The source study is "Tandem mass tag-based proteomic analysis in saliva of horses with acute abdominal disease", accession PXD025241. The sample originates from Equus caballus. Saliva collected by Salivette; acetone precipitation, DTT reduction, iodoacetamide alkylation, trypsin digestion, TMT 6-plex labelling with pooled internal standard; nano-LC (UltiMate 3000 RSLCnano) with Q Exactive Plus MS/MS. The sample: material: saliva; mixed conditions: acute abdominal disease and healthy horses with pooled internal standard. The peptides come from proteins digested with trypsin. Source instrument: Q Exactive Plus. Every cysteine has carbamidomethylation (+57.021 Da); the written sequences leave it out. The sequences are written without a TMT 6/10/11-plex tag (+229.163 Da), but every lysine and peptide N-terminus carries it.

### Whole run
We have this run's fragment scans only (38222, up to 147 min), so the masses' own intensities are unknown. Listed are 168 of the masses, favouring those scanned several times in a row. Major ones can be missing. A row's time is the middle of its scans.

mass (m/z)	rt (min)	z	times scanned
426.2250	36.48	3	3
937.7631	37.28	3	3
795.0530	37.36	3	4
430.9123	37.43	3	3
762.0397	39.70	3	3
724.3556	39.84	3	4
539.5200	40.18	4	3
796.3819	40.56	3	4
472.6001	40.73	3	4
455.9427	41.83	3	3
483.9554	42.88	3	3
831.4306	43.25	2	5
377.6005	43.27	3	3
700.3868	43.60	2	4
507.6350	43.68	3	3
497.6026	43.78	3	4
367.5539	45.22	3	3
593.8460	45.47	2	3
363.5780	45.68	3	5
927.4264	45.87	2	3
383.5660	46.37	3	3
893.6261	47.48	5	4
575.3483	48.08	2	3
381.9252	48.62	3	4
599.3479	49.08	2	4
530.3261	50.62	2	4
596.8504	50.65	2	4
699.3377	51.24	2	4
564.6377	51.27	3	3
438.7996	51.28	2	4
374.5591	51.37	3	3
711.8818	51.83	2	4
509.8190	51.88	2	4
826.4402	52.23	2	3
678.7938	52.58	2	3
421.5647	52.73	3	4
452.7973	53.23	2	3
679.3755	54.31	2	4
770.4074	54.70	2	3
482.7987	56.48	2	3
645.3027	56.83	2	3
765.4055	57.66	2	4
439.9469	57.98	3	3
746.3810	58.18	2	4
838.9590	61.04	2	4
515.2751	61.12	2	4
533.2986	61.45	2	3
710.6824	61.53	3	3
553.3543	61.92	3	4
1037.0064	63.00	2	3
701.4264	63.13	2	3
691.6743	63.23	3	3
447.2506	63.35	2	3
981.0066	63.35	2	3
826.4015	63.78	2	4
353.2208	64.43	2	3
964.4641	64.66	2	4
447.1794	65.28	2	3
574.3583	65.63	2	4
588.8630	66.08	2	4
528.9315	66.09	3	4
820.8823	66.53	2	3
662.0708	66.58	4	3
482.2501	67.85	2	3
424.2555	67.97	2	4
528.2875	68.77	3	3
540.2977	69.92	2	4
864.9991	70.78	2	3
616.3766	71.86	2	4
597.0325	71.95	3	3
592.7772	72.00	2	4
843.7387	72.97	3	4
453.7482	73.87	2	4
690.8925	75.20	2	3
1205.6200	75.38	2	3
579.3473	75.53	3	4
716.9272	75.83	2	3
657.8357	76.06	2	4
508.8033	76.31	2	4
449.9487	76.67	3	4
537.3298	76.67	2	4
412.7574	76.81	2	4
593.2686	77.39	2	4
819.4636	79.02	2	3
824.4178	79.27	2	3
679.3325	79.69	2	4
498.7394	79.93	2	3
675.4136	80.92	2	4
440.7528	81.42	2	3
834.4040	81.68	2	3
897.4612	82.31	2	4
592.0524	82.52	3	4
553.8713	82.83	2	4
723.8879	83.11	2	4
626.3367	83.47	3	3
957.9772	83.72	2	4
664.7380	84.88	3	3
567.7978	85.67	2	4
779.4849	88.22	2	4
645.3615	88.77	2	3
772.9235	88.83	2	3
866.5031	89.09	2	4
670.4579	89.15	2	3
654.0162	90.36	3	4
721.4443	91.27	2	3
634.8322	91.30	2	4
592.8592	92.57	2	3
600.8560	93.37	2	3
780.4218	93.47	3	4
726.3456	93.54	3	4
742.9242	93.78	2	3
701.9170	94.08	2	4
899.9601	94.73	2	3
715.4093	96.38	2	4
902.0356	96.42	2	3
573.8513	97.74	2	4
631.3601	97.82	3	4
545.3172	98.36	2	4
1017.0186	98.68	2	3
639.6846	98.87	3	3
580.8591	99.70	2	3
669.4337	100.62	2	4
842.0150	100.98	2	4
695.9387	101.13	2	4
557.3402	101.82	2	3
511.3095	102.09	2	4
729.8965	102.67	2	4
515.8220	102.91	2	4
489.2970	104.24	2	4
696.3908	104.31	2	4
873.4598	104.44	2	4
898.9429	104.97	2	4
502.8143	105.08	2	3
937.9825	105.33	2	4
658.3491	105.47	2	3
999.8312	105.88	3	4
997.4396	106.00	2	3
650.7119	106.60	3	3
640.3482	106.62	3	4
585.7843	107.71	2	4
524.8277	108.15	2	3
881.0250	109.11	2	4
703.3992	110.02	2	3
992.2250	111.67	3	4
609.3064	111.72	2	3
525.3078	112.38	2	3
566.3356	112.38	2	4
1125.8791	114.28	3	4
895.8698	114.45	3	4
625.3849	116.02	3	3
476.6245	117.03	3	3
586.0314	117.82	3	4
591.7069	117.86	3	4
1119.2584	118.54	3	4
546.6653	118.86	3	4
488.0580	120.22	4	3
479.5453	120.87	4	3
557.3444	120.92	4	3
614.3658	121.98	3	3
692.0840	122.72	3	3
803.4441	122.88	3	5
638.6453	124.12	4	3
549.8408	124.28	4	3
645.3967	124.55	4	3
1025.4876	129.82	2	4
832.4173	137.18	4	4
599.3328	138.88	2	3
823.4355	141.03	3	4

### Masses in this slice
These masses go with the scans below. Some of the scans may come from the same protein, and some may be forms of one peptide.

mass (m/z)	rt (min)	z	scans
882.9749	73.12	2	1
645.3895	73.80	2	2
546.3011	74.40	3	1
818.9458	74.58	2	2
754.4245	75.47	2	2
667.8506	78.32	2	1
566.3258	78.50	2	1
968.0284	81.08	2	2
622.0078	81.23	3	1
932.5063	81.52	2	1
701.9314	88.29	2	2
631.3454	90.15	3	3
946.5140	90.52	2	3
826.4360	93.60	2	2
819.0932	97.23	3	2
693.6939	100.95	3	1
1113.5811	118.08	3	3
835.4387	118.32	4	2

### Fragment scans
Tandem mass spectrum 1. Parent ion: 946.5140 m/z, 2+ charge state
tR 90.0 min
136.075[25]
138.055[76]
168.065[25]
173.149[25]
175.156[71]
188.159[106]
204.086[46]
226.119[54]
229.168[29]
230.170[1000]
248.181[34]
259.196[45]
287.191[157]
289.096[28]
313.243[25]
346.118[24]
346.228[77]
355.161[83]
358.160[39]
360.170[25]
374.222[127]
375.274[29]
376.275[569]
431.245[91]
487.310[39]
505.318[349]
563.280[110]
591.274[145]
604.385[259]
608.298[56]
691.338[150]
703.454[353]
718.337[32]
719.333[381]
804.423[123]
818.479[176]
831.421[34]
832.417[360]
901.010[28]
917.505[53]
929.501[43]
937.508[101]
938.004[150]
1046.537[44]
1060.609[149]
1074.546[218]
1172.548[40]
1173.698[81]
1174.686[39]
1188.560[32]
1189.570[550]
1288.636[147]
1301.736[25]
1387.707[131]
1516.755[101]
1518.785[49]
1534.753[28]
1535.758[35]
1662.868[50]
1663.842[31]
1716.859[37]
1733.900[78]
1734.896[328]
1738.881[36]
Ranking:
1. GSGCQLLEDVVEK: 0.99
Fragment matches:
136.075[25] = ?
138.055[76] = ?
168.065[25] = ?
173.149[25] = ?
175.156[71] = ?
188.159[106] = ?
204.086[46] = ?
226.119[54] = ?
229.168[29] = ?
230.170[1000] = tag ion
248.181[34] = ?
259.196[45] = a1
287.191[157] = b1
289.096[28] = int CQ
313.243[25] = ?
346.118[24] = int GCQ
346.228[77] = a2
355.161[83] = ?
358.160[39] = int LED
360.170[25] = ?
374.222[127] = b2
375.274[29] = ?
376.275[569] = y1
431.245[91] = b3
487.310[39] = y2-18
505.318[349] = y2
563.280[110] = a4
591.274[145] = b4
604.385[259] = y3
608.298[56] = ?
691.338[150] = a5
703.454[353] = y4
718.337[32] = ?
719.333[381] = b5
804.423[123] = a6
818.479[176] = y5
831.421[34] = ?
832.417[360] = b6
901.010[28] = ?
917.505[53] = ?
929.501[43] = ?
937.508[101] = prec-18^2
938.004[150] = prec-17^2
1046.537[44] = ?
1060.609[149] = y7
1074.546[218] = b8
1172.548[40] = b9-17
1173.698[81] = y8
1174.686[39] = ?
1188.560[32] = ?
1189.570[550] = b9
1288.636[147] = b10
1301.736[25] = ?
1387.707[131] = b11
1516.755[101] = b12
1518.785[49] = ?
1534.753[28] = ?
1535.758[35] = ?
1662.868[50] = ?
1663.842[31] = ?
1716.859[37] = ?
1733.900[78] = ?
1734.896[328] = ?
1738.881[36] = ?

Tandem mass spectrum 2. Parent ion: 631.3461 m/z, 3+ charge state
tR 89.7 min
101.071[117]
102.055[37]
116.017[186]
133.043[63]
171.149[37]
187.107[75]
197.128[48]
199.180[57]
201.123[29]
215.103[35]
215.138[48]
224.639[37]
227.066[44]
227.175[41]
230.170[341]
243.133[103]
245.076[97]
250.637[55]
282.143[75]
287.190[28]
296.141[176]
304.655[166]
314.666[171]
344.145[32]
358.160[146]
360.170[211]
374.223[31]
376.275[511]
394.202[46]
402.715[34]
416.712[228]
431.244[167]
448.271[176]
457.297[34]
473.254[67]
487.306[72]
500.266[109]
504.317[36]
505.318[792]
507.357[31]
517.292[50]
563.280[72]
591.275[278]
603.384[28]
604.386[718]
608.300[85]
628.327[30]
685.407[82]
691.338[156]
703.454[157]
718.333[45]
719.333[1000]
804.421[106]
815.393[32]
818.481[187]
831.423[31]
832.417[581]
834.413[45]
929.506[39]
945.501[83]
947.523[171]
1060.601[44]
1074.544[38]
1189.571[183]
The same neutral mass as scan 1, in a different charge state and at about the same time. The peaks in common include that scan's b8, b9, y1, y2, y3, y4, y5 and y7.
Ranking:
1. GSGCQLLEDVVEK: 0.99
Fragment matches:
101.071[117] = immonium Q
102.055[37] = immonium E
116.017[186] = ?
133.043[63] = immonium C(cam)
171.149[37] = ?
187.107[75] = int DV-28
197.128[48] = ?
199.180[57] = int LL-28
201.123[29] = ?
215.103[35] = int DV
215.138[48] = int LE-28
224.639[37] = ?
227.066[44] = int ED-18
227.175[41] = int LL
230.170[341] = tag ion
243.133[103] = int LE
245.076[97] = int ED
250.637[55] = ?
282.143[75] = ?
287.190[28] = b1
296.141[176] = ?
304.655[166] = ?
314.666[171] = ?
344.145[32] = int EDV
358.160[146] = int LED
360.170[211] = ?
374.223[31] = b2
376.275[511] = y1
394.202[46] = ?
402.715[34] = ?
416.712[228] = ?
431.244[167] = b3
448.271[176] = ?
457.297[34] = ?
473.254[67] = ?
487.306[72] = y2-18
500.266[109] = ?
504.317[36] = ?
505.318[792] = y2
507.357[31] = ?
517.292[50] = ?
563.280[72] = a4
591.275[278] = b4
603.384[28] = ?
604.386[718] = y3
608.300[85] = ?
628.327[30] = ?
685.407[82] = ?
691.338[156] = a5
703.454[157] = y4
718.333[45] = ?
719.333[1000] = b5
804.421[106] = a6
815.393[32] = b6-17
818.481[187] = y5
831.423[31] = ?
832.417[581] = b6
834.413[45] = ?
929.506[39] = y6-18
945.501[83] = b7
947.523[171] = y6
1060.601[44] = y7
1074.544[38] = b8
1189.571[183] = b9

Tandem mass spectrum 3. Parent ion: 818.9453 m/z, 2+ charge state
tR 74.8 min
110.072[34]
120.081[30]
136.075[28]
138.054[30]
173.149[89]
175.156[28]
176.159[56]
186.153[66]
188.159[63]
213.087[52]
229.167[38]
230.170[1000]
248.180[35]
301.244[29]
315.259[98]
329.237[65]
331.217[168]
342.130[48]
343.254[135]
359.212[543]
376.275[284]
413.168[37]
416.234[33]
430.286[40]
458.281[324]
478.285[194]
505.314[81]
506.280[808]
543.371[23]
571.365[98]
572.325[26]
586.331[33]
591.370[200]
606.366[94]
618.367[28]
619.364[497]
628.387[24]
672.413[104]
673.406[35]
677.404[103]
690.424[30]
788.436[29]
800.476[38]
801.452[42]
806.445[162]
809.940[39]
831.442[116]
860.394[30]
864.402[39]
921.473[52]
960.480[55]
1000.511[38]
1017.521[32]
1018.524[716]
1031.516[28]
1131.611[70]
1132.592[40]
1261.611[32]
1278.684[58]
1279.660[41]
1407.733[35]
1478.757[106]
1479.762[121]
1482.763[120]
Ranking:
1. EFIPDEATEK: 0.99
Fragment matches:
110.072[34] = ?
120.081[30] = immonium F
136.075[28] = ?
138.054[30] = ?
173.149[89] = ?
175.156[28] = ?
176.159[56] = ?
186.153[66] = ?
188.159[63] = ?
213.087[52] = int PD
229.167[38] = ?
230.170[1000] = tag ion
248.180[35] = ?
301.244[29] = ?
315.259[98] = ?
329.237[65] = ?
331.217[168] = a1
342.130[48] = int PDE
343.254[135] = ?
359.212[543] = b1
376.275[284] = y1
413.168[37] = int PDEA
416.234[33] = ?
430.286[40] = ?
458.281[324] = ?
478.285[194] = a2
505.314[81] = y2
506.280[808] = b2
543.371[23] = ?
571.365[98] = ?
572.325[26] = ?
586.331[33] = ?
591.370[200] = a3
606.366[94] = y3
618.367[28] = ?
619.364[497] = b3
628.387[24] = ?
672.413[104] = ?
673.406[35] = ?
677.404[103] = y4
690.424[30] = ?
788.436[29] = y5-18
800.476[38] = ?
801.452[42] = ?
806.445[162] = y5
809.940[39] = prec-18^2
831.442[116] = b5
860.394[30] = ?
864.402[39] = ?
921.473[52] = y6
960.480[55] = b6
1000.511[38] = y7-18
1017.521[32] = ?
1018.524[716] = y7
1031.516[28] = b7
1131.611[70] = y8
1132.592[40] = ?
1261.611[32] = b9
1278.684[58] = y9
1279.660[41] = ?
1407.733[35] = ?
1478.757[106] = ?
1479.762[121] = ?
1482.763[120] = ?

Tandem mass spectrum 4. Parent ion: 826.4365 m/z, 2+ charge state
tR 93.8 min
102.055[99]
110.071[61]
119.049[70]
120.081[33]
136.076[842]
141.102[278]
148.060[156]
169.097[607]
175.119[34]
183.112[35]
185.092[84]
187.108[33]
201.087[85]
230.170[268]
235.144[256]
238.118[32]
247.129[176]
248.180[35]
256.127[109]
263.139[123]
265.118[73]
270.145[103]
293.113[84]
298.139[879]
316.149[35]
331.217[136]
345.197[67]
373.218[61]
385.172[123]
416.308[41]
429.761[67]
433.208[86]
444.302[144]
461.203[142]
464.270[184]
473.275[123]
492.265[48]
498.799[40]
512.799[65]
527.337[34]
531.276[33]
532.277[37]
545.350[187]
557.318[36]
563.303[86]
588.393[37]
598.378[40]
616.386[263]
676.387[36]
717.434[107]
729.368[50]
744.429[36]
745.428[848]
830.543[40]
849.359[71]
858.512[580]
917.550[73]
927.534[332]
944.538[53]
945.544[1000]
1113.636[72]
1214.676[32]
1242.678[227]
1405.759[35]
Ranking:
1. TITAELSPAEYVE: 0.99
Fragment matches:
102.055[99] = immonium E
110.071[61] = ?
119.049[70] = ?
120.081[33] = ?
136.076[842] = immonium Y
141.102[278] = int PA-28
148.060[156] = y1
169.097[607] = int PA
175.119[34] = ?
183.112[35] = ?
185.092[84] = int SP
187.108[33] = ?
201.087[85] = int AE
230.170[268] = tag ion
235.144[256] = int YV-28
238.118[32] = int SPA-18
247.129[176] = y2
248.180[35] = ?
256.127[109] = int SPA
263.139[123] = int YV
265.118[73] = int EY-28
270.145[103] = ?
293.113[84] = int EY
298.139[879] = int PAE
316.149[35] = ?
331.217[136] = b1
345.197[67] = ?
373.218[61] = ?
385.172[123] = int SPAE
416.308[41] = a2
429.761[67] = ?
433.208[86] = ?
444.302[144] = b2
461.203[142] = int PAEY
464.270[184] = ?
473.275[123] = ?
492.265[48] = ?
498.799[40] = ?
512.799[65] = ?
527.337[34] = b3-18
531.276[33] = ?
532.277[37] = ?
545.350[187] = b3
557.318[36] = ?
563.303[86] = ?
588.393[37] = a4
598.378[40] = b4-18
616.386[263] = b4
676.387[36] = ?
717.434[107] = a5
729.368[50] = ?
744.429[36] = ?
745.428[848] = b5
830.543[40] = ?
849.359[71] = ?
858.512[580] = b6
917.550[73] = a7
927.534[332] = b7-18
944.538[53] = ?
945.544[1000] = b7
1113.636[72] = b9
1214.676[32] = a10
1242.678[227] = b10
1405.759[35] = ?

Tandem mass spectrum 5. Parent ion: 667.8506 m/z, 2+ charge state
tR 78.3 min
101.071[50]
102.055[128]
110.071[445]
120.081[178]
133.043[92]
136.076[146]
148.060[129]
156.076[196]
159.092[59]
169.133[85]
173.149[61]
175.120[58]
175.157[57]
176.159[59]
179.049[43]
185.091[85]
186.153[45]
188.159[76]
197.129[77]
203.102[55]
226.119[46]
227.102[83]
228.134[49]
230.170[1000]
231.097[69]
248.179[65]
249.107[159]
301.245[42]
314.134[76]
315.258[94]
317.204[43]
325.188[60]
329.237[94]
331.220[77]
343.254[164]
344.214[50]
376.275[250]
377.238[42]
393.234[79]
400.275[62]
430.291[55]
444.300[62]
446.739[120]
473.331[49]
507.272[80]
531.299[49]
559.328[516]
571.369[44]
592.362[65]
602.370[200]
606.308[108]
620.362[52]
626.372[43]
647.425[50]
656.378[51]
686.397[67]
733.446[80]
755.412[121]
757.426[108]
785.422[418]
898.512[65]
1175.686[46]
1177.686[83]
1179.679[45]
Ranking:
1. TLDPELSTTE: 0.99
Fragment matches:
101.071[50] = ?
102.055[128] = immonium E
110.071[445] = ?
120.081[178] = ?
133.043[92] = ?
136.076[146] = ?
148.060[129] = y1
156.076[196] = ?
159.092[59] = ?
169.133[85] = ?
173.149[61] = ?
175.120[58] = ?
175.157[57] = ?
176.159[59] = ?
179.049[43] = ?
185.091[85] = ?
186.153[45] = ?
188.159[76] = ?
197.129[77] = ?
203.102[55] = ?
226.119[46] = ?
227.102[83] = ?
228.134[49] = ?
230.170[1000] = tag ion
231.097[69] = y2-18
248.179[65] = ?
249.107[159] = y2
301.245[42] = ?
314.134[76] = ?
315.258[94] = ?
317.204[43] = ?
325.188[60] = ?
329.237[94] = ?
331.220[77] = b1
343.254[164] = ?
344.214[50] = ?
376.275[250] = ?
377.238[42] = ?
393.234[79] = ?
400.275[62] = ?
430.291[55] = ?
444.300[62] = b2
446.739[120] = ?
473.331[49] = ?
507.272[80] = ?
531.299[49] = ?
559.328[516] = b3
571.369[44] = ?
592.362[65] = ?
602.370[200] = ?
606.308[108] = ?
620.362[52] = ?
626.372[43] = ?
647.425[50] = ?
656.378[51] = b4
686.397[67] = ?
733.446[80] = ?
755.412[121] = ?
757.426[108] = a5
785.422[418] = b5
898.512[65] = b6
1175.686[46] = ?
1177.686[83] = ?
1179.679[45] = ?

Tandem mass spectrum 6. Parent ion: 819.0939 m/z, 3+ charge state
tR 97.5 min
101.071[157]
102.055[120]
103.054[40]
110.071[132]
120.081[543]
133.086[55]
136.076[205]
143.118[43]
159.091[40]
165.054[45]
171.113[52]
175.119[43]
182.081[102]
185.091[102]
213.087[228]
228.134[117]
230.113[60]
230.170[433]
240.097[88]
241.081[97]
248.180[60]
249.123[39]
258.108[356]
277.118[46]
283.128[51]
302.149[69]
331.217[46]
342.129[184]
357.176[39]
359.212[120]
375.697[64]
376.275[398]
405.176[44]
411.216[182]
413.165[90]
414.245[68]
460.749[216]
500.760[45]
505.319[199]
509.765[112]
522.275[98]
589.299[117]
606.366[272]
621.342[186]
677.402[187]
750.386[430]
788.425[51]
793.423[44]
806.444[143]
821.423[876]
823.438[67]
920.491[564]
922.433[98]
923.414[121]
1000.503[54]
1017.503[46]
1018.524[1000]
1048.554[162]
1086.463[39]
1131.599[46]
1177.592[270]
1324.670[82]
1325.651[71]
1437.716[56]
Against scan 3, this peptide measures about 818.38 Da heavier. Recurring here: that scan's b1, y1, y2, y3, y4, y5, y7 and y8. Moved by the same mass: that scan's b2 to 1324.67 (b9 here).
Ranking:
1. EYVEAVQEFIPDEATEK: 0.99
Fragment matches:
101.071[157] = immonium Q
102.055[120] = immonium E
103.054[40] = ?
110.071[132] = ?
120.081[543] = immonium F
133.086[55] = ?
136.076[205] = immonium Y
143.118[43] = int AV-28
159.091[40] = ?
165.054[45] = ?
171.113[52] = int AV
175.119[43] = ?
182.081[102] = ?
185.091[102] = int PD-28
213.087[228] = int PD
228.134[117] = int VQ
230.113[60] = int QE-28
230.170[433] = tag ion
240.097[88] = int QE-18
241.081[97] = ?
248.180[60] = ?
249.123[39] = int EF-28
258.108[356] = int QE
277.118[46] = int EF
283.128[51] = ?
302.149[69] = ?
331.217[46] = a1
342.129[184] = int PDE
357.176[39] = int VQE
359.212[120] = b1
375.697[64] = ?
376.275[398] = y1
405.176[44] = int QEF
411.216[182] = ?
413.165[90] = int PDEA
414.245[68] = ?
460.749[216] = ?
500.760[45] = y7-18^2
505.319[199] = y2
509.765[112] = y7^2
522.275[98] = b2
589.299[117] = ?
606.366[272] = y3
621.342[186] = b3
677.402[187] = y4
750.386[430] = b4
788.425[51] = ?
793.423[44] = a5
806.444[143] = y5
821.423[876] = b5
823.438[67] = ?
920.491[564] = b6
922.433[98] = ?
923.414[121] = ?
1000.503[54] = y7-18
1017.503[46] = ?
1018.524[1000] = y7
1048.554[162] = b7
1086.463[39] = ?
1131.599[46] = y8
1177.592[270] = b8
1324.670[82] = b9
1325.651[71] = ?
1437.716[56] = ?

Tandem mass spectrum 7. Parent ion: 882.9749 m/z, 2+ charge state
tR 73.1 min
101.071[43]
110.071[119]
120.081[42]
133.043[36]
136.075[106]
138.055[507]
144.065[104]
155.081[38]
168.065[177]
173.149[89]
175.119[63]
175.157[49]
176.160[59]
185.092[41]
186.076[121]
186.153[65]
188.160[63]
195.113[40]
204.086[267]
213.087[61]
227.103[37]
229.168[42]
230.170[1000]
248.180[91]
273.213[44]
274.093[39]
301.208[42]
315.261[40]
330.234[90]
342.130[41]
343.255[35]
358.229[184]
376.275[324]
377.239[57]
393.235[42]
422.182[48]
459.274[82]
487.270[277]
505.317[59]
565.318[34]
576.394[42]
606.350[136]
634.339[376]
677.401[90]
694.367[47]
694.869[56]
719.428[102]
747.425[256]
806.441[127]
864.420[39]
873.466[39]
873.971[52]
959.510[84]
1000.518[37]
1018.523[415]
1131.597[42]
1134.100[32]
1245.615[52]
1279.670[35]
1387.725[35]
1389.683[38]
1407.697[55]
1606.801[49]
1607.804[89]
Relative to scan 3, this peptide measures about 128.06 Da heavier. Recurring here: that scan's y1, y2, y4, y5, y7 and y8. Moved by the same mass: scan 3's b1 to 487.27 (b2 here), b2 to 634.34 (b3 here), b3 to 747.43 (b4 here), b5 to 959.51 (b6 here), b9 to 1389.68 (b10 here).
Ranking:
1. QEFIPDEATEK: 0.99
Fragment matches:
101.071[43] = immonium Q
110.071[119] = ?
120.081[42] = immonium F
133.043[36] = ?
136.075[106] = ?
138.055[507] = ?
144.065[104] = ?
155.081[38] = ?
168.065[177] = ?
173.149[89] = ?
175.119[63] = ?
175.157[49] = ?
176.160[59] = ?
185.092[41] = ?
186.076[121] = ?
186.153[65] = ?
188.160[63] = ?
195.113[40] = ?
204.086[267] = ?
213.087[61] = ?
227.103[37] = ?
229.168[42] = ?
230.170[1000] = tag ion
248.180[91] = ?
273.213[44] = ?
274.093[39] = ?
301.208[42] = ?
315.261[40] = ?
330.234[90] = a1
342.130[41] = int PDE
343.255[35] = ?
358.229[184] = b1
376.275[324] = y1
377.239[57] = ?
393.235[42] = ?
422.182[48] = ?
459.274[82] = a2
487.270[277] = b2
505.317[59] = y2
565.318[34] = ?
576.394[42] = ?
606.350[136] = a3
634.339[376] = b3
677.401[90] = y4
694.367[47] = ?
694.869[56] = ?
719.428[102] = a4
747.425[256] = b4
806.441[127] = y5
864.420[39] = ?
873.466[39] = ?
873.971[52] = prec-18^2
959.510[84] = b6
1000.518[37] = y7-18
1018.523[415] = y7
1131.597[42] = y8
1134.100[32] = ?
1245.615[52] = ?
1279.670[35] = ?
1387.725[35] = ?
1389.683[38] = b10
1407.697[55] = ?
1606.801[49] = ?
1607.804[89] = ?

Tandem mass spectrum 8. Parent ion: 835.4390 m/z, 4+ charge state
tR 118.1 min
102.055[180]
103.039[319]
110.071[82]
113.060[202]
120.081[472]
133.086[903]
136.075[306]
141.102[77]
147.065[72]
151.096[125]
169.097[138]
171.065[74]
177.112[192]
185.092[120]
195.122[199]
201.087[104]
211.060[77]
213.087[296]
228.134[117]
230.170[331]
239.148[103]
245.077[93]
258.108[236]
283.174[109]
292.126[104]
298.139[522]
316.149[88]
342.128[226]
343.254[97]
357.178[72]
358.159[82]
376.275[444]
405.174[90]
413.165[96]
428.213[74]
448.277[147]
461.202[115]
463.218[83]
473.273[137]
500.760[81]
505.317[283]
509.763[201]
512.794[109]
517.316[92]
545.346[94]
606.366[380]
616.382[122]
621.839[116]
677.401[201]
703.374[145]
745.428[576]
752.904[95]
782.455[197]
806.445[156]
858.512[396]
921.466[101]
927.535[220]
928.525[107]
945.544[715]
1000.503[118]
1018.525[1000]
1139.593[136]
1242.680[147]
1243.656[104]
Against scan 6, the neutral mass is about 883.47 Da heavier. Shared peaks include scan 6's y1, y2, y3, y4, y5, y7 and y7^2. Moved by the same mass: scan 6's b1 to 1242.68 (b10 here).
Ranking:
1. TITAELSPAEYVEAVQEFIPDEATEK: 0.99
Fragment matches:
102.055[180] = immonium E
103.039[319] = ?
110.071[82] = ?
113.060[202] = ?
120.081[472] = immonium F
133.086[903] = ?
136.075[306] = immonium Y
141.102[77] = int PA-28
147.065[72] = ?
151.096[125] = ?
169.097[138] = int PA
171.065[74] = ?
177.112[192] = ?
185.092[120] = int SP
195.122[199] = ?
201.087[104] = int AE
211.060[77] = ?
213.087[296] = int PD
228.134[117] = int VQ
230.170[331] = tag ion
239.148[103] = ?
245.077[93] = int DE
258.108[236] = int QE
283.174[109] = ?
292.126[104] = ?
298.139[522] = int PAE
316.149[88] = ?
342.128[226] = int PDE
343.254[97] = ?
357.178[72] = int VQE
358.159[82] = ?
376.275[444] = y1
405.174[90] = int QEF
413.165[96] = int PDEA
428.213[74] = int EAVQ
448.277[147] = ?
461.202[115] = int PAEY
463.218[83] = int AEYV
473.273[137] = ?
500.760[81] = y7-18^2
505.317[283] = y2
509.763[201] = y7^2
512.794[109] = ?
517.316[92] = ?
545.346[94] = b3
606.366[380] = y3
616.382[122] = b4
621.839[116] = ?
677.401[201] = y4
703.374[145] = ?
745.428[576] = b5
752.904[95] = ?
782.455[197] = ?
806.445[156] = y5
858.512[396] = b6
921.466[101] = y6
927.535[220] = b7-18
928.525[107] = ?
945.544[715] = b7
1000.503[118] = y7-18
1018.525[1000] = y7
1139.593[136] = ?
1242.680[147] = b10
1243.656[104] = ?

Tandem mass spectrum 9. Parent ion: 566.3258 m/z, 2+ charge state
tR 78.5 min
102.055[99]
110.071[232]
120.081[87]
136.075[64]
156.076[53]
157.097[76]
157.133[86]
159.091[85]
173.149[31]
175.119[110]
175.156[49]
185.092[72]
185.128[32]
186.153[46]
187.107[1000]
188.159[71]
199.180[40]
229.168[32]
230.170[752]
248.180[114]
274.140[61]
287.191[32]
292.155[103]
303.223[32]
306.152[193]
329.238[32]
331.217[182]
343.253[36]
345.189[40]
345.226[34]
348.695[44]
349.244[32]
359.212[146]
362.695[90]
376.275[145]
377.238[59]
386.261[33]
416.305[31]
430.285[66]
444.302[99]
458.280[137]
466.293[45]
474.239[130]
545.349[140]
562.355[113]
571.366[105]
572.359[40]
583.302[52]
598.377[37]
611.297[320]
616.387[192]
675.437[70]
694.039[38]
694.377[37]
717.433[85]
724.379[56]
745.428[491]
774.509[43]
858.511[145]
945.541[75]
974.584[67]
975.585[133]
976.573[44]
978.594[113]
Relative to scan 4, the neutral mass is about 520.22 Da lighter. Shared peaks include scan 4's b1, b2, b3, b4, b5, b6 and b7.
Ranking:
1. TITAELSPA: 0.99
Fragment matches:
102.055[99] = immonium E
110.071[232] = ?
120.081[87] = ?
136.075[64] = ?
156.076[53] = ?
157.097[76] = ?
157.133[86] = ?
159.091[85] = ?
173.149[31] = ?
175.119[110] = ?
175.156[49] = ?
185.092[72] = ?
185.128[32] = ?
186.153[46] = ?
187.107[1000] = y2
188.159[71] = ?
199.180[40] = ?
229.168[32] = ?
230.170[752] = tag ion
248.180[114] = ?
274.140[61] = y3
287.191[32] = ?
292.155[103] = ?
303.223[32] = a1
306.152[193] = ?
329.238[32] = ?
331.217[182] = b1
343.253[36] = ?
345.189[40] = ?
345.226[34] = ?
348.695[44] = ?
349.244[32] = ?
359.212[146] = ?
362.695[90] = ?
376.275[145] = ?
377.238[59] = ?
386.261[33] = ?
416.305[31] = a2
430.285[66] = ?
444.302[99] = b2
458.280[137] = ?
466.293[45] = ?
474.239[130] = ?
545.349[140] = b3
562.355[113] = ?
571.366[105] = ?
572.359[40] = ?
583.302[52] = ?
598.377[37] = b4-18
611.297[320] = ?
616.387[192] = b4
675.437[70] = ?
694.039[38] = ?
694.377[37] = ?
717.433[85] = a5
724.379[56] = ?
745.428[491] = b5
774.509[43] = ?
858.511[145] = b6
945.541[75] = b7
974.584[67] = ?
975.585[133] = ?
976.573[44] = ?
978.594[113] = ?

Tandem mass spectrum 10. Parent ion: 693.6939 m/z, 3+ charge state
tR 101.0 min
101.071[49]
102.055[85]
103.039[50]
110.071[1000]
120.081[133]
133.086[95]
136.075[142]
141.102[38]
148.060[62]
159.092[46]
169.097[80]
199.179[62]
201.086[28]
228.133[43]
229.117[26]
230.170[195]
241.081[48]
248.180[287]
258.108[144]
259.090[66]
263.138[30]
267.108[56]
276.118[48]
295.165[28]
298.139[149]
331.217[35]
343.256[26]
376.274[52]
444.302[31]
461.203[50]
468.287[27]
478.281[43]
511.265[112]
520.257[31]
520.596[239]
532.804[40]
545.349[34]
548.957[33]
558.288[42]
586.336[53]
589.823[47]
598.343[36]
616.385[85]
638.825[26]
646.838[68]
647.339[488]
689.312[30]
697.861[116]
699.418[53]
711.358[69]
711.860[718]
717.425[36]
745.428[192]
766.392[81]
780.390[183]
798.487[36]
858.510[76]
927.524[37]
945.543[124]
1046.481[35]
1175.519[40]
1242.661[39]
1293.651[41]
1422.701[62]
Compared with scan 4, the neutral mass is about 427.20 Da heavier. The peaks in common include scan 4's b1, b2, b3, b4, b5, b6, b7 and y1.
Ranking:
1. TITAELSPAEYVEAVQE: 0.99
Fragment matches:
101.071[49] = immonium Q
102.055[85] = immonium E
103.039[50] = ?
110.071[1000] = ?
120.081[133] = ?
133.086[95] = ?
136.075[142] = immonium Y
141.102[38] = ?
148.060[62] = y1
159.092[46] = ?
169.097[80] = ?
199.179[62] = ?
201.086[28] = ?
228.133[43] = ?
229.117[26] = ?
230.170[195] = tag ion
241.081[48] = ?
248.180[287] = ?
258.108[144] = y2-18
259.090[66] = y2-17
263.138[30] = ?
267.108[56] = ?
276.118[48] = y2
295.165[28] = ?
298.139[149] = ?
331.217[35] = b1
343.256[26] = ?
376.274[52] = ?
444.302[31] = b2
461.203[50] = ?
468.287[27] = ?
478.281[43] = ?
511.265[112] = ?
520.257[31] = ?
520.596[239] = ?
532.804[40] = ?
545.349[34] = b3
548.957[33] = ?
558.288[42] = ?
586.336[53] = ?
589.823[47] = ?
598.343[36] = ?
616.385[85] = b4
638.825[26] = ?
646.838[68] = ?
647.339[488] = ?
689.312[30] = ?
697.861[116] = ?
699.418[53] = ?
711.358[69] = ?
711.860[718] = ?
717.425[36] = ?
745.428[192] = b5
766.392[81] = ?
780.390[183] = ?
798.487[36] = ?
858.510[76] = b6
927.524[37] = ?
945.543[124] = b7
1046.481[35] = ?
1175.519[40] = ?
1242.661[39] = ?
1293.651[41] = ?
1422.701[62] = ?

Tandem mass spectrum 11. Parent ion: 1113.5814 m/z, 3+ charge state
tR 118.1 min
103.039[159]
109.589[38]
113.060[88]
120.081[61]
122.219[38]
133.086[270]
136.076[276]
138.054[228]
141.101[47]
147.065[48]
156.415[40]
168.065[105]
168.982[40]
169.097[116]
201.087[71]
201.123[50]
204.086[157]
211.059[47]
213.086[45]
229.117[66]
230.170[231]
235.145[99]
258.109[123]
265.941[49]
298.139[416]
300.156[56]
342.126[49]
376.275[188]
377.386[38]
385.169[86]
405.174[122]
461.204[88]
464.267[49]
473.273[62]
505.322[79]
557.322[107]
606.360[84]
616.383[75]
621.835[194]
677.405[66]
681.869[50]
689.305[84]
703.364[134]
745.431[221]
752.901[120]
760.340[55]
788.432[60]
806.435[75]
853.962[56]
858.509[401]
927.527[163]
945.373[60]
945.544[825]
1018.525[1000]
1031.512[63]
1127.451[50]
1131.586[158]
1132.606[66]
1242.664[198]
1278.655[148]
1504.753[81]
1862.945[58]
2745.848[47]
Same neutral mass as scan 8, at another charge and at about the same time. Recurring here: scan 8's b7, b10, y1, y2, y3, y4, y5 and y7.
Ranking:
1. TITAELSPAEYVEAVQEFIPDEATEK: 0.99
Fragment matches:
103.039[159] = ?
109.589[38] = ?
113.060[88] = ?
120.081[61] = immonium F
122.219[38] = ?
133.086[270] = ?
136.076[276] = immonium Y
138.054[228] = ?
141.101[47] = int PA-28
147.065[48] = ?
156.415[40] = ?
168.065[105] = ?
168.982[40] = ?
169.097[116] = int PA
201.087[71] = int AE
201.123[50] = int LS
204.086[157] = ?
211.059[47] = ?
213.086[45] = int PD
229.117[66] = int VE
230.170[231] = tag ion
235.145[99] = ?
258.109[123] = int QE
265.941[49] = ?
298.139[416] = int PAE
300.156[56] = int VEA
342.126[49] = int PDE
376.275[188] = y1
377.386[38] = ?
385.169[86] = int SPAE
405.174[122] = int QEF
461.204[88] = int PAEY
464.267[49] = ?
473.273[62] = ?
505.322[79] = y2
557.322[107] = ?
606.360[84] = y3
616.383[75] = b4
621.835[194] = ?
677.405[66] = y4
681.869[50] = ?
689.305[84] = ?
703.364[134] = ?
745.431[221] = b5
752.901[120] = ?
760.340[55] = ?
788.432[60] = y5-18
806.435[75] = y5
853.962[56] = ?
858.509[401] = b6
927.527[163] = b7-18
945.373[60] = ?
945.544[825] = b7
1018.525[1000] = y7
1031.512[63] = ?
1127.451[50] = ?
1131.586[158] = y8
1132.606[66] = ?
1242.664[198] = b10
1278.655[148] = y9
1504.753[81] = y25^2
1862.945[58] = ?
2745.848[47] = ?

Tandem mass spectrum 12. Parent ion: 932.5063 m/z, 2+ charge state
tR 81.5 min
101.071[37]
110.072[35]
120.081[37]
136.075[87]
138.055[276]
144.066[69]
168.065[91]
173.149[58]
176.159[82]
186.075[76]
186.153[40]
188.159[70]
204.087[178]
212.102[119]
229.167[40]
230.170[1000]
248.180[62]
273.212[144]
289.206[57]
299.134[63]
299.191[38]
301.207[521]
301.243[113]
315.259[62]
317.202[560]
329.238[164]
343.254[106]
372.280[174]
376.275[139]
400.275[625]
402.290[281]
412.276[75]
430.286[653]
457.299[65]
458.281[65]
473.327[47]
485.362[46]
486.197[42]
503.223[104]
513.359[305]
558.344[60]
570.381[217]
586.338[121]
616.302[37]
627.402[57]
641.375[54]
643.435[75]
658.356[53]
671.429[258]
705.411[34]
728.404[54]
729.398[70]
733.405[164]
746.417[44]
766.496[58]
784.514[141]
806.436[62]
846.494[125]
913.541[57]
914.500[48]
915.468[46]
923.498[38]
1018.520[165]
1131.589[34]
Against scan 7, the neutral mass is about 99.06 Da heavier. Shared peaks include that scan's y1, y5, y7 and y8. Moved by the same mass: scan 7's b1 to 457.30 (b2 here), b2 to 586.34 (b3 here), b3 to 733.41 (b4 here), b4 to 846.49 (b5 here).
Ranking:
1. VQEFIPDEATEK: 0.70
Fragment matches:
101.071[37] = immonium Q
110.072[35] = ?
120.081[37] = immonium F
136.075[87] = ?
138.055[276] = ?
144.066[69] = ?
168.065[91] = ?
173.149[58] = ?
176.159[82] = ?
186.075[76] = ?
186.153[40] = ?
188.159[70] = ?
204.087[178] = ?
212.102[119] = ?
229.167[40] = ?
230.170[1000] = tag ion
248.180[62] = ?
273.212[144] = ?
289.206[57] = ?
299.134[63] = ?
299.191[38] = ?
301.207[521] = ?
301.243[113] = a1
315.259[62] = ?
317.202[560] = ?
329.238[164] = b1
343.254[106] = ?
372.280[174] = ?
376.275[139] = y1
400.275[625] = ?
402.290[281] = ?
412.276[75] = ?
430.286[653] = ?
457.299[65] = b2
458.281[65] = ?
473.327[47] = ?
485.362[46] = ?
486.197[42] = ?
503.223[104] = ?
513.359[305] = ?
558.344[60] = a3
570.381[217] = ?
586.338[121] = b3
616.302[37] = ?
627.402[57] = ?
641.375[54] = ?
643.435[75] = ?
658.356[53] = ?
671.429[258] = ?
705.411[34] = a4
728.404[54] = ?
729.398[70] = ?
733.405[164] = b4
746.417[44] = ?
766.496[58] = ?
784.514[141] = ?
806.436[62] = y5
846.494[125] = b5
913.541[57] = ?
914.500[48] = ?
915.468[46] = ?
923.498[38] = prec-18^2
1018.520[165] = y7
1131.589[34] = y8

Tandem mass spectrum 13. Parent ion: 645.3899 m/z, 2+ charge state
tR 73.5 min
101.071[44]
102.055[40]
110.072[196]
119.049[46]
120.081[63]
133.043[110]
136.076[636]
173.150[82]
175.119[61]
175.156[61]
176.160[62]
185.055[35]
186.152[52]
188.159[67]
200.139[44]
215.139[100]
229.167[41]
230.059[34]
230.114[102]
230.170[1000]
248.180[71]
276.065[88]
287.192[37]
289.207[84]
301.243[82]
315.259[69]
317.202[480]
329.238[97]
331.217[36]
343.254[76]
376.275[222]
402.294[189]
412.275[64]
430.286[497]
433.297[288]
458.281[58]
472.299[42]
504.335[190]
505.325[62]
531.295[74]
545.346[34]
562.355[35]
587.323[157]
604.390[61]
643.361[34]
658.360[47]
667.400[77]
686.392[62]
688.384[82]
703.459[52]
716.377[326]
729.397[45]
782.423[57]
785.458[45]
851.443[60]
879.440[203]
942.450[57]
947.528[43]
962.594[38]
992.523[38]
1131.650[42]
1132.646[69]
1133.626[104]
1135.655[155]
Against scan 1, this peptide measures about 602.25 Da lighter. Recurring here: that scan's y1, y2, y3 and y4. Shifted by that mass: that scan's b8 to 472.30 (b2 here), b9 to 587.32 (b3 here), b10 to 686.39 (b4 here), b11 to 785.46 (b5 here).
Ranking:
1. LEDVVEK: 0.75
Fragment matches:
101.071[44] = ?
102.055[40] = immonium E
110.072[196] = ?
119.049[46] = ?
120.081[63] = ?
133.043[110] = ?
136.076[636] = ?
173.150[82] = ?
175.119[61] = ?
175.156[61] = ?
176.160[62] = ?
185.055[35] = ?
186.152[52] = ?
188.159[67] = ?
200.139[44] = ?
215.139[100] = ?
229.167[41] = ?
230.059[34] = ?
230.114[102] = ?
230.170[1000] = tag ion
248.180[71] = ?
276.065[88] = ?
287.192[37] = ?
289.207[84] = ?
301.243[82] = ?
315.259[69] = a1
317.202[480] = ?
329.238[97] = ?
331.217[36] = ?
343.254[76] = b1
376.275[222] = y1
402.294[189] = ?
412.275[64] = ?
430.286[497] = ?
433.297[288] = ?
458.281[58] = ?
472.299[42] = b2
504.335[190] = ?
505.325[62] = y2
531.295[74] = ?
545.346[34] = ?
562.355[35] = ?
587.323[157] = b3
604.390[61] = y3
643.361[34] = ?
658.360[47] = ?
667.400[77] = ?
686.392[62] = b4
688.384[82] = ?
703.459[52] = y4
716.377[326] = ?
729.397[45] = ?
782.423[57] = ?
785.458[45] = b5
851.443[60] = ?
879.440[203] = ?
942.450[57] = ?
947.528[43] = y6
962.594[38] = ?
992.523[38] = ?
1131.650[42] = ?
1132.646[69] = ?
1133.626[104] = ?
1135.655[155] = ?

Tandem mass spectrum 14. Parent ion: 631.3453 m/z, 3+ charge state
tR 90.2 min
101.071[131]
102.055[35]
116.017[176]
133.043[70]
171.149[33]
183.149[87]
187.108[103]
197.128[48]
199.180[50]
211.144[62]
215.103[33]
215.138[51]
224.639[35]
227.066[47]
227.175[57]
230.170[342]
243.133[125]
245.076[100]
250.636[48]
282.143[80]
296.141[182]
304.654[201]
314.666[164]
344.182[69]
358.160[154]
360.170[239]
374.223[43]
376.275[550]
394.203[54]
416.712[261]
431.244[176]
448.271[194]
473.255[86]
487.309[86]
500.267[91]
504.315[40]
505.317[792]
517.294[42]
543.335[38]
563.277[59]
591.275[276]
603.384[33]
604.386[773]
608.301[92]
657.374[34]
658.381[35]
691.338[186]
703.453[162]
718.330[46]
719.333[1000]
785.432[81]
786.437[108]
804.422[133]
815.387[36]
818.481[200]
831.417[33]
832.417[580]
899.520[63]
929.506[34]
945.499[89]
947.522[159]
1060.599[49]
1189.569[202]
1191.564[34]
The same neutral mass as scan 1, in a different charge state and at about the same time. Shared peaks include scan 1's b6, b9, y1, y2, y3, y4, y5 and y7.
Ranking:
1. GSGCQLLEDVVEK: 0.99
Fragment matches:
101.071[131] = immonium Q
102.055[35] = immonium E
116.017[176] = ?
133.043[70] = immonium C(cam)
171.149[33] = ?
183.149[87] = ?
187.108[103] = int DV-28
197.128[48] = ?
199.180[50] = int LL-28
211.144[62] = ?
215.103[33] = int DV
215.138[51] = int LE-28
224.639[35] = ?
227.066[47] = int ED-18
227.175[57] = int LL
230.170[342] = tag ion
243.133[125] = int LE
245.076[100] = int ED
250.636[48] = ?
282.143[80] = ?
296.141[182] = ?
304.654[201] = ?
314.666[164] = ?
344.182[69] = ?
358.160[154] = int LED
360.170[239] = ?
374.223[43] = b2
376.275[550] = y1
394.203[54] = ?
416.712[261] = ?
431.244[176] = b3
448.271[194] = ?
473.255[86] = ?
487.309[86] = y2-18
500.267[91] = ?
504.315[40] = ?
505.317[792] = y2
517.294[42] = ?
543.335[38] = ?
563.277[59] = a4
591.275[276] = b4
603.384[33] = ?
604.386[773] = y3
608.301[92] = ?
657.374[34] = ?
658.381[35] = ?
691.338[186] = a5
703.453[162] = y4
718.330[46] = ?
719.333[1000] = b5
785.432[81] = ?
786.437[108] = ?
804.422[133] = a6
815.387[36] = b6-17
818.481[200] = y5
831.417[33] = ?
832.417[580] = b6
899.520[63] = ?
929.506[34] = y6-18
945.499[89] = b7
947.522[159] = y6
1060.599[49] = y7
1189.569[202] = b9
1191.564[34] = ?

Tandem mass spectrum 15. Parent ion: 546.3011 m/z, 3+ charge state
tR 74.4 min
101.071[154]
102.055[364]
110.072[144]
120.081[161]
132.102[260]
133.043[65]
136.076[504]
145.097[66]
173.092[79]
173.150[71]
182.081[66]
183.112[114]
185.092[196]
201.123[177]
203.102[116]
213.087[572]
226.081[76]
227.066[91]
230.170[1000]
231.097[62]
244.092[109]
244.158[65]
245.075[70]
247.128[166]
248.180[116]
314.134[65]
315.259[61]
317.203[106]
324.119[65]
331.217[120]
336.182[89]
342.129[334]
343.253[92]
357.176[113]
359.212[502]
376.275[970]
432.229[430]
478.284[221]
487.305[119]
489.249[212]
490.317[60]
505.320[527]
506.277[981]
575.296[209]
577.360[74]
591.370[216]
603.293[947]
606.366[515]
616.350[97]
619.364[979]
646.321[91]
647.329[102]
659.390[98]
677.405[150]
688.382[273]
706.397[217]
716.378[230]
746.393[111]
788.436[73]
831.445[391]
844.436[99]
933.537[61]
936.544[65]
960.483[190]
Same neutral mass as scan 3, in a different charge state and at about the same time. The peaks in common include that scan's b2, b3, b5, b6, y1, y2, y3 and y4.
Ranking:
1. EFIPDEATEK: 0.99
Fragment matches:
101.071[154] = ?
102.055[364] = immonium E
110.072[144] = ?
120.081[161] = immonium F
132.102[260] = ?
133.043[65] = ?
136.076[504] = ?
145.097[66] = int AT-28
173.092[79] = int AT
173.150[71] = ?
182.081[66] = ?
183.112[114] = ?
185.092[196] = int PD-28
201.123[177] = ?
203.102[116] = int TE-28
213.087[572] = int PD
226.081[76] = ?
227.066[91] = int DE-18
230.170[1000] = tag ion
231.097[62] = int TE
244.092[109] = ?
244.158[65] = y2-18^2
245.075[70] = int DE
247.128[166] = ?
248.180[116] = ?
314.134[65] = ?
315.259[61] = ?
317.203[106] = ?
324.119[65] = int PDE-18
331.217[120] = a1
336.182[89] = ?
342.129[334] = int PDE
343.253[92] = ?
357.176[113] = ?
359.212[502] = b1
376.275[970] = y1
432.229[430] = ?
478.284[221] = a2
487.305[119] = y2-18
489.249[212] = ?
490.317[60] = ?
505.320[527] = y2
506.277[981] = b2
575.296[209] = ?
577.360[74] = ?
591.370[216] = a3
603.293[947] = ?
606.366[515] = y3
616.350[97] = ?
619.364[979] = b3
646.321[91] = ?
647.329[102] = ?
659.390[98] = y4-18
677.405[150] = y4
688.382[273] = ?
706.397[217] = ?
716.378[230] = ?
746.393[111] = ?
788.436[73] = y5-18
831.445[391] = b5
844.436[99] = ?
933.537[61] = ?
936.544[65] = ?
960.483[190] = b6

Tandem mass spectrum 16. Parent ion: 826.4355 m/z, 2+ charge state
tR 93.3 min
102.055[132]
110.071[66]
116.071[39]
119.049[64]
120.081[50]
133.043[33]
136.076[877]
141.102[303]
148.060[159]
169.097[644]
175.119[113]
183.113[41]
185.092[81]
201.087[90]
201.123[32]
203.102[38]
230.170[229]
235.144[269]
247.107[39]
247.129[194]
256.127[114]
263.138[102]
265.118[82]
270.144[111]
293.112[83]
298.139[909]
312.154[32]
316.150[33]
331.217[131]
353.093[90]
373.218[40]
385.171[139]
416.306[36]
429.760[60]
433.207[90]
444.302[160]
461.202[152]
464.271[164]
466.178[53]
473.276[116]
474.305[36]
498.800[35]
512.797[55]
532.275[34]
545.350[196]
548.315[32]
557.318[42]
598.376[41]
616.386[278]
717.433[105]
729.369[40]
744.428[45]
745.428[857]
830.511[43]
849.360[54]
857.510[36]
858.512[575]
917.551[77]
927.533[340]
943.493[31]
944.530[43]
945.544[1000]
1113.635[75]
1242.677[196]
The same precursor as scan 4. The peaks in common include that scan's b4, b5, b6, b7, b9, b10, y1 and y2.
Ranking:
1. TITAELSPAEYVE: 0.99
Fragment matches:
102.055[132] = immonium E
110.071[66] = ?
116.071[39] = ?
119.049[64] = ?
120.081[50] = ?
133.043[33] = ?
136.076[877] = immonium Y
141.102[303] = int PA-28
148.060[159] = y1
169.097[644] = int PA
175.119[113] = ?
183.113[41] = int LS-18
185.092[81] = int SP
201.087[90] = int AE
201.123[32] = int LS
203.102[38] = ?
230.170[229] = tag ion
235.144[269] = int YV-28
247.107[39] = ?
247.129[194] = y2
256.127[114] = int SPA
263.138[102] = int YV
265.118[82] = int EY-28
270.144[111] = ?
293.112[83] = int EY
298.139[909] = int PAE
312.154[32] = ?
316.150[33] = ?
331.217[131] = b1
353.093[90] = ?
373.218[40] = ?
385.171[139] = int SPAE
416.306[36] = a2
429.760[60] = ?
433.207[90] = ?
444.302[160] = b2
461.202[152] = int PAEY
464.271[164] = ?
466.178[53] = ?
473.276[116] = ?
474.305[36] = ?
498.800[35] = ?
512.797[55] = ?
532.275[34] = ?
545.350[196] = b3
548.315[32] = ?
557.318[42] = ?
598.376[41] = b4-18
616.386[278] = b4
717.433[105] = a5
729.369[40] = ?
744.428[45] = ?
745.428[857] = b5
830.511[43] = ?
849.360[54] = ?
857.510[36] = ?
858.512[575] = b6
917.551[77] = a7
927.533[340] = b7-18
943.493[31] = ?
944.530[43] = ?
945.544[1000] = b7
1113.635[75] = b9
1242.677[196] = b10

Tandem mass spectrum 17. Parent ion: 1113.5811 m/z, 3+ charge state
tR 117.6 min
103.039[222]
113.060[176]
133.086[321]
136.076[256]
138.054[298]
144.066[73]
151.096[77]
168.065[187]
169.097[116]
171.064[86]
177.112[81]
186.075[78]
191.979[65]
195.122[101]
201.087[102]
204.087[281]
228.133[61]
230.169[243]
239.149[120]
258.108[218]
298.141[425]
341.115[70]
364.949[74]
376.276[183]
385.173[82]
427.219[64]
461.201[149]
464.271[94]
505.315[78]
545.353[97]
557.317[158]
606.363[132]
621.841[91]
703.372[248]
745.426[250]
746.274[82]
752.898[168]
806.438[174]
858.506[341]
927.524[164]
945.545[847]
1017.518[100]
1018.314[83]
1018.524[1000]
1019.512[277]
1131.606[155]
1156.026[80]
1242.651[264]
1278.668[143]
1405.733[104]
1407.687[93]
Same precursor as scan 11. Recurring here: scan 11's b7, y1, y2, y3, y5, y7, y8 and y9.
Ranking:
1. TITAELSPAEYVEAVQEFIPDEATEK: 0.90
Fragment matches:
103.039[222] = ?
113.060[176] = ?
133.086[321] = ?
136.076[256] = immonium Y
138.054[298] = ?
144.066[73] = ?
151.096[77] = ?
168.065[187] = ?
169.097[116] = int PA
171.064[86] = ?
177.112[81] = ?
186.075[78] = ?
191.979[65] = ?
195.122[101] = ?
201.087[102] = int AE
204.087[281] = ?
228.133[61] = int VQ
230.169[243] = tag ion
239.149[120] = ?
258.108[218] = int QE
298.141[425] = int PAE
341.115[70] = ?
364.949[74] = ?
376.276[183] = y1
385.173[82] = int SPAE
427.219[64] = int ELSP
461.201[149] = int PAEY
464.271[94] = ?
505.315[78] = y2
545.353[97] = b3
557.317[158] = ?
606.363[132] = y3
621.841[91] = ?
703.372[248] = ?
745.426[250] = b5
746.274[82] = ?
752.898[168] = ?
806.438[174] = y5
858.506[341] = b6
927.524[164] = b7-18
945.545[847] = b7
1017.518[100] = ?
1018.314[83] = ?
1018.524[1000] = y7
1019.512[277] = ?
1131.606[155] = y8
1156.026[80] = ?
1242.651[264] = ?
1278.668[143] = y9
1405.733[104] = b11
1407.687[93] = ?

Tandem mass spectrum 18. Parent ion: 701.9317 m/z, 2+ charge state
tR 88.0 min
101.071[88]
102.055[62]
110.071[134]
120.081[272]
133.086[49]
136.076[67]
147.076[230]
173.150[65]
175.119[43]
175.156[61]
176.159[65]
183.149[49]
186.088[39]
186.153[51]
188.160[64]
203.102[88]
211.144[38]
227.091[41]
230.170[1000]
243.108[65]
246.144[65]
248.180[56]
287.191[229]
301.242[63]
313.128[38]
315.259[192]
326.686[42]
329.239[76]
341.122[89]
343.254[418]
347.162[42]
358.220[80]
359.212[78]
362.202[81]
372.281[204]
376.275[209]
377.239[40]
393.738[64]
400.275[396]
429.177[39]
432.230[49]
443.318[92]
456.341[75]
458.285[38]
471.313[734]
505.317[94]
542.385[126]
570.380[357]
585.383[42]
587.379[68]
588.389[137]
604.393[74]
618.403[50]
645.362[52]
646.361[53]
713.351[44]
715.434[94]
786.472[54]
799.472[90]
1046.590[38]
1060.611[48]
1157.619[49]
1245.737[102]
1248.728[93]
Compared with scan 1, the neutral mass is about 489.16 Da lighter. Recurring here: scan 1's y1, y2, y3 and y7. Shifted by that mass: that scan's b6 to 343.25 (b1 here), b8 to 585.38 (b3 here), b10 to 799.47 (b5 here).
Ranking:
1. LLEDVVEK: 0.98
Fragment matches:
101.071[88] = ?
102.055[62] = immonium E
110.071[134] = ?
120.081[272] = ?
133.086[49] = ?
136.076[67] = ?
147.076[230] = ?
173.150[65] = ?
175.119[43] = ?
175.156[61] = ?
176.159[65] = ?
183.149[49] = ?
186.088[39] = ?
186.153[51] = ?
188.160[64] = ?
203.102[88] = ?
211.144[38] = ?
227.091[41] = ?
230.170[1000] = tag ion
243.108[65] = ?
246.144[65] = ?
248.180[56] = ?
287.191[229] = ?
301.242[63] = ?
313.128[38] = ?
315.259[192] = a1
326.686[42] = ?
329.239[76] = ?
341.122[89] = ?
343.254[418] = b1
347.162[42] = ?
358.220[80] = ?
359.212[78] = ?
362.202[81] = ?
372.281[204] = ?
376.275[209] = y1
377.239[40] = ?
393.738[64] = ?
400.275[396] = ?
429.177[39] = ?
432.230[49] = ?
443.318[92] = ?
456.341[75] = b2
458.285[38] = ?
471.313[734] = ?
505.317[94] = y2
542.385[126] = ?
570.380[357] = ?
585.383[42] = b3
587.379[68] = ?
588.389[137] = ?
604.393[74] = y3
618.403[50] = ?
645.362[52] = ?
646.361[53] = ?
713.351[44] = ?
715.434[94] = ?
786.472[54] = ?
799.472[90] = b5
1046.590[38] = ?
1060.611[48] = y7
1157.619[49] = ?
1245.737[102] = ?
1248.728[93] = ?

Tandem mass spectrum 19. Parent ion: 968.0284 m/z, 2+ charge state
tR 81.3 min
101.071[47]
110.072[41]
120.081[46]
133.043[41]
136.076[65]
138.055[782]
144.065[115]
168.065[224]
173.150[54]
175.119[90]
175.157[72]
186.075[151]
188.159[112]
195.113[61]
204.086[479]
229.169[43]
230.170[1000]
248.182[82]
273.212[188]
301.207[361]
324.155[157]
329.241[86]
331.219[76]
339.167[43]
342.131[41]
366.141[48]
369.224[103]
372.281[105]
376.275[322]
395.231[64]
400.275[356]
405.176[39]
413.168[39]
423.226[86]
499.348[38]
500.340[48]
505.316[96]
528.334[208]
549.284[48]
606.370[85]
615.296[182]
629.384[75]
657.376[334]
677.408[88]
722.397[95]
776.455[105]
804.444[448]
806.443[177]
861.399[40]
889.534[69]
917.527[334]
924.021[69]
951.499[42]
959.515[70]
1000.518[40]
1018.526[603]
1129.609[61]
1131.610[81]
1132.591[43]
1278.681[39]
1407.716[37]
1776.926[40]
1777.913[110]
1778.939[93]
Against scan 7, this peptide measures about 170.11 Da heavier. Shared peaks include scan 7's y1, y2, y4, y5, y7 and y8. Shifted by that mass: that scan's b1 to 528.33 (b3 here), b2 to 657.38 (b4 here), b3 to 804.44 (b5 here), b4 to 917.53 (b6 here), b6 to 1129.61 (b8 here).
Ranking:
1. AVQEFIPDEATEK: 0.99
Fragment matches:
101.071[47] = immonium Q
110.072[41] = ?
120.081[46] = immonium F
133.043[41] = ?
136.076[65] = ?
138.055[782] = ?
144.065[115] = ?
168.065[224] = ?
173.150[54] = ?
175.119[90] = ?
175.157[72] = ?
186.075[151] = ?
188.159[112] = ?
195.113[61] = ?
204.086[479] = ?
229.169[43] = ?
230.170[1000] = tag ion
248.182[82] = ?
273.212[188] = a1
301.207[361] = b1
324.155[157] = ?
329.241[86] = ?
331.219[76] = ?
339.167[43] = ?
342.131[41] = int PDE
366.141[48] = ?
369.224[103] = ?
372.281[105] = a2
376.275[322] = y1
395.231[64] = ?
400.275[356] = b2
405.176[39] = int QEF
413.168[39] = int PDEA
423.226[86] = ?
499.348[38] = ?
500.340[48] = a3
505.316[96] = y2
528.334[208] = b3
549.284[48] = ?
606.370[85] = y3
615.296[182] = ?
629.384[75] = a4
657.376[334] = b4
677.408[88] = y4
722.397[95] = ?
776.455[105] = a5
804.444[448] = b5
806.443[177] = y5
861.399[40] = ?
889.534[69] = a6
917.527[334] = b6
924.021[69] = ?
951.499[42] = ?
959.515[70] = prec-17^2
1000.518[40] = y7-18
1018.526[603] = y7
1129.609[61] = b8
1131.610[81] = y8
1132.591[43] = ?
1278.681[39] = y9
1407.716[37] = y10
1776.926[40] = ?
1777.913[110] = ?
1778.939[93] = ?

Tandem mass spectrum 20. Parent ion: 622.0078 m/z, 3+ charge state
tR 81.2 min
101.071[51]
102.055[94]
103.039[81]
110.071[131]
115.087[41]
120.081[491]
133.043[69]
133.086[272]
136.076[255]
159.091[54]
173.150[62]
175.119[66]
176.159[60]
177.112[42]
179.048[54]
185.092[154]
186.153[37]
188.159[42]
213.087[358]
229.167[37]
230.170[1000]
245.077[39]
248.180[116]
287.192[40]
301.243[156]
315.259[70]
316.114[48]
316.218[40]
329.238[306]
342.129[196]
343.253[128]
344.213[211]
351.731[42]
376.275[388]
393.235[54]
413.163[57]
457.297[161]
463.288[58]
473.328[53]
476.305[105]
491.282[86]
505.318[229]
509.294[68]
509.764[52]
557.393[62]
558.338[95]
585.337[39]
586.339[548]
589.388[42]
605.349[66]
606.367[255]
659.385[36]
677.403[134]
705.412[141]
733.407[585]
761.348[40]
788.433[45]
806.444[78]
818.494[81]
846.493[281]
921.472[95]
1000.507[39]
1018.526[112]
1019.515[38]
Compared with scan 19, this peptide measures about 71.04 Da lighter. Recurring here: scan 19's y1, y2, y3, y4, y5 and y7. Moved by the same mass: that scan's b2 to 329.24 (b1 here), b3 to 457.30 (b2 here), b4 to 586.34 (b3 here), b5 to 733.41 (b4 here), b6 to 846.49 (b5 here).
Ranking:
1. VQEFIPDEATEK: 0.99
Fragment matches:
101.071[51] = immonium Q
102.055[94] = immonium E
103.039[81] = ?
110.071[131] = ?
115.087[41] = ?
120.081[491] = immonium F
133.043[69] = ?
133.086[272] = ?
136.076[255] = ?
159.091[54] = ?
173.150[62] = ?
175.119[66] = ?
176.159[60] = ?
177.112[42] = ?
179.048[54] = ?
185.092[154] = int PD-28
186.153[37] = ?
188.159[42] = ?
213.087[358] = int PD
229.167[37] = ?
230.170[1000] = tag ion
245.077[39] = int DE
248.180[116] = ?
287.192[40] = ?
301.243[156] = a1
315.259[70] = ?
316.114[48] = int DEA
316.218[40] = ?
329.238[306] = b1
342.129[196] = int PDE
343.253[128] = ?
344.213[211] = ?
351.731[42] = ?
376.275[388] = y1
393.235[54] = ?
413.163[57] = int PDEA
457.297[161] = b2
463.288[58] = ?
473.328[53] = ?
476.305[105] = ?
491.282[86] = ?
505.318[229] = y2
509.294[68] = ?
509.764[52] = y7^2
557.393[62] = ?
558.338[95] = ?
585.337[39] = ?
586.339[548] = b3
589.388[42] = ?
605.349[66] = ?
606.367[255] = y3
659.385[36] = ?
677.403[134] = y4
705.412[141] = a4
733.407[585] = b4
761.348[40] = ?
788.433[45] = y5-18
806.444[78] = y5
818.494[81] = a5
846.493[281] = b5
921.472[95] = y6
1000.507[39] = y7-18
1018.526[112] = y7
1019.515[38] = ?

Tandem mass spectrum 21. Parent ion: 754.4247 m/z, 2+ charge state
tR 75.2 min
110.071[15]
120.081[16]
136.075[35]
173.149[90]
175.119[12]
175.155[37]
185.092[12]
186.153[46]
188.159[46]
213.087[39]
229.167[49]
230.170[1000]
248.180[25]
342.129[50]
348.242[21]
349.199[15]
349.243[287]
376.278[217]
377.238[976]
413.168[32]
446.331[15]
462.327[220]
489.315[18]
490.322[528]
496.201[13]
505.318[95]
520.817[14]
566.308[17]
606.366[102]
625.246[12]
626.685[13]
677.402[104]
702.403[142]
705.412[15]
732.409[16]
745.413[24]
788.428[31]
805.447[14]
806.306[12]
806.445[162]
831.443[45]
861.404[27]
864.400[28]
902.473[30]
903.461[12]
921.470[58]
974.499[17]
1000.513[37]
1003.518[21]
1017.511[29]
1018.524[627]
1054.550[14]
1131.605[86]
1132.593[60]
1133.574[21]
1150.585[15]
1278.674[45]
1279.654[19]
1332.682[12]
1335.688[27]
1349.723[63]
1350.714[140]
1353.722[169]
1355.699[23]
Compared with scan 3, the neutral mass is about 129.04 Da lighter. The peaks in common include that scan's y1, y2, y3, y4, y5, y6, y7 and y8. Moved by the same mass: scan 3's b2 to 377.24 (b1 here), b3 to 490.32 (b2 here), b5 to 702.40 (b4 here), b6 to 831.44 (b5 here), b7 to 902.47 (b6 here).
Ranking:
1. FIPDEATEK: 0.99
Fragment matches:
110.071[15] = ?
120.081[16] = immonium F
136.075[35] = ?
173.149[90] = ?
175.119[12] = ?
175.155[37] = ?
185.092[12] = int PD-28
186.153[46] = ?
188.159[46] = ?
213.087[39] = int PD
229.167[49] = ?
230.170[1000] = tag ion
248.180[25] = ?
342.129[50] = int PDE
348.242[21] = ?
349.199[15] = ?
349.243[287] = a1
376.278[217] = y1
377.238[976] = b1
413.168[32] = int PDEA
446.331[15] = ?
462.327[220] = a2
489.315[18] = ?
490.322[528] = b2
496.201[13] = ?
505.318[95] = y2
520.817[14] = ?
566.308[17] = y8^2
606.366[102] = y3
625.246[12] = ?
626.685[13] = ?
677.402[104] = y4
702.403[142] = b4
705.412[15] = ?
732.409[16] = ?
745.413[24] = prec-18^2
788.428[31] = y5-18
805.447[14] = ?
806.306[12] = ?
806.445[162] = y5
831.443[45] = b5
861.404[27] = ?
864.400[28] = ?
902.473[30] = b6
903.461[12] = y6-18
921.470[58] = y6
974.499[17] = ?
1000.513[37] = y7-18
1003.518[21] = b7
1017.511[29] = ?
1018.524[627] = y7
1054.550[14] = ?
1131.605[86] = y8
1132.593[60] = ?
1133.574[21] = ?
1150.585[15] = ?
1278.674[45] = ?
1279.654[19] = ?
1332.682[12] = ?
1335.688[27] = ?
1349.723[63] = ?
1350.714[140] = ?
1353.722[169] = ?
1355.699[23] = ?

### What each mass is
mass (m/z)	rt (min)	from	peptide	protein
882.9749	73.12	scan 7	QEFIPDEATEK	Secretoglobin family 2A member 2 (F6RVI6)
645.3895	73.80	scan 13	LEDVVEK (uncertain)	Secretoglobin family 2A member 2 (F6RVI6), if the peptide is right
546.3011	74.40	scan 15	EFIPDEATEK	Secretoglobin family 2A member 2 (F6RVI6)
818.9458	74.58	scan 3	EFIPDEATEK	Secretoglobin family 2A member 2 (F6RVI6)
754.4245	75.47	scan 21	FIPDEATEK	Secretoglobin family 2A member 2 (F6RVI6)
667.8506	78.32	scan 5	TLDPELSTTE	a variant or close relative of Secretoglobin family 2A member 2 (F6RVI6)
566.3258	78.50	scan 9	TITAELSPA	Secretoglobin family 2A member 2 (F6RVI6)
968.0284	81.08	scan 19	AVQEFIPDEATEK	Secretoglobin family 2A member 2 (F6RVI6)
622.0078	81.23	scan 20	VQEFIPDEATEK	Secretoglobin family 2A member 2 (F6RVI6)
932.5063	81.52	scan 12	VQEFIPDEATEK (uncertain)	Secretoglobin family 2A member 2 (F6RVI6), if the peptide is right
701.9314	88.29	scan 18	LLEDVVEK	Secretoglobin family 2A member 2 (F6RVI6)
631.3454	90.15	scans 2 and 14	GSGCQLLEDVVEK	Secretoglobin family 2A member 2 (F6RVI6)
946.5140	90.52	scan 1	GSGCQLLEDVVEK	Secretoglobin family 2A member 2 (F6RVI6)
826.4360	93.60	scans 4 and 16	TITAELSPAEYVE	Secretoglobin family 2A member 2 (F6RVI6)
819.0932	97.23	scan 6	EYVEAVQEFIPDEATEK	Secretoglobin family 2A member 2 (F6RVI6)
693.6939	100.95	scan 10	TITAELSPAEYVEAVQE	Secretoglobin family 2A member 2 (F6RVI6)
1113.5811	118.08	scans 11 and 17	TITAELSPAEYVEAVQEFIPDEATEK	Secretoglobin family 2A member 2 (F6RVI6)
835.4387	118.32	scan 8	TITAELSPAEYVEAVQEFIPDEATEK	Secretoglobin family 2A member 2 (F6RVI6)

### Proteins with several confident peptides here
- Scans 1, 2, 3, 4, 5, 6, 7, 8, 9, 10, 11, 14, 15, 16, 17, 18, 19, 20 and 21: 13 peptides of Secretoglobin family 2A member 2 (F6RVI6) or of its close relatives. Scans 12 and 13 may belong here too.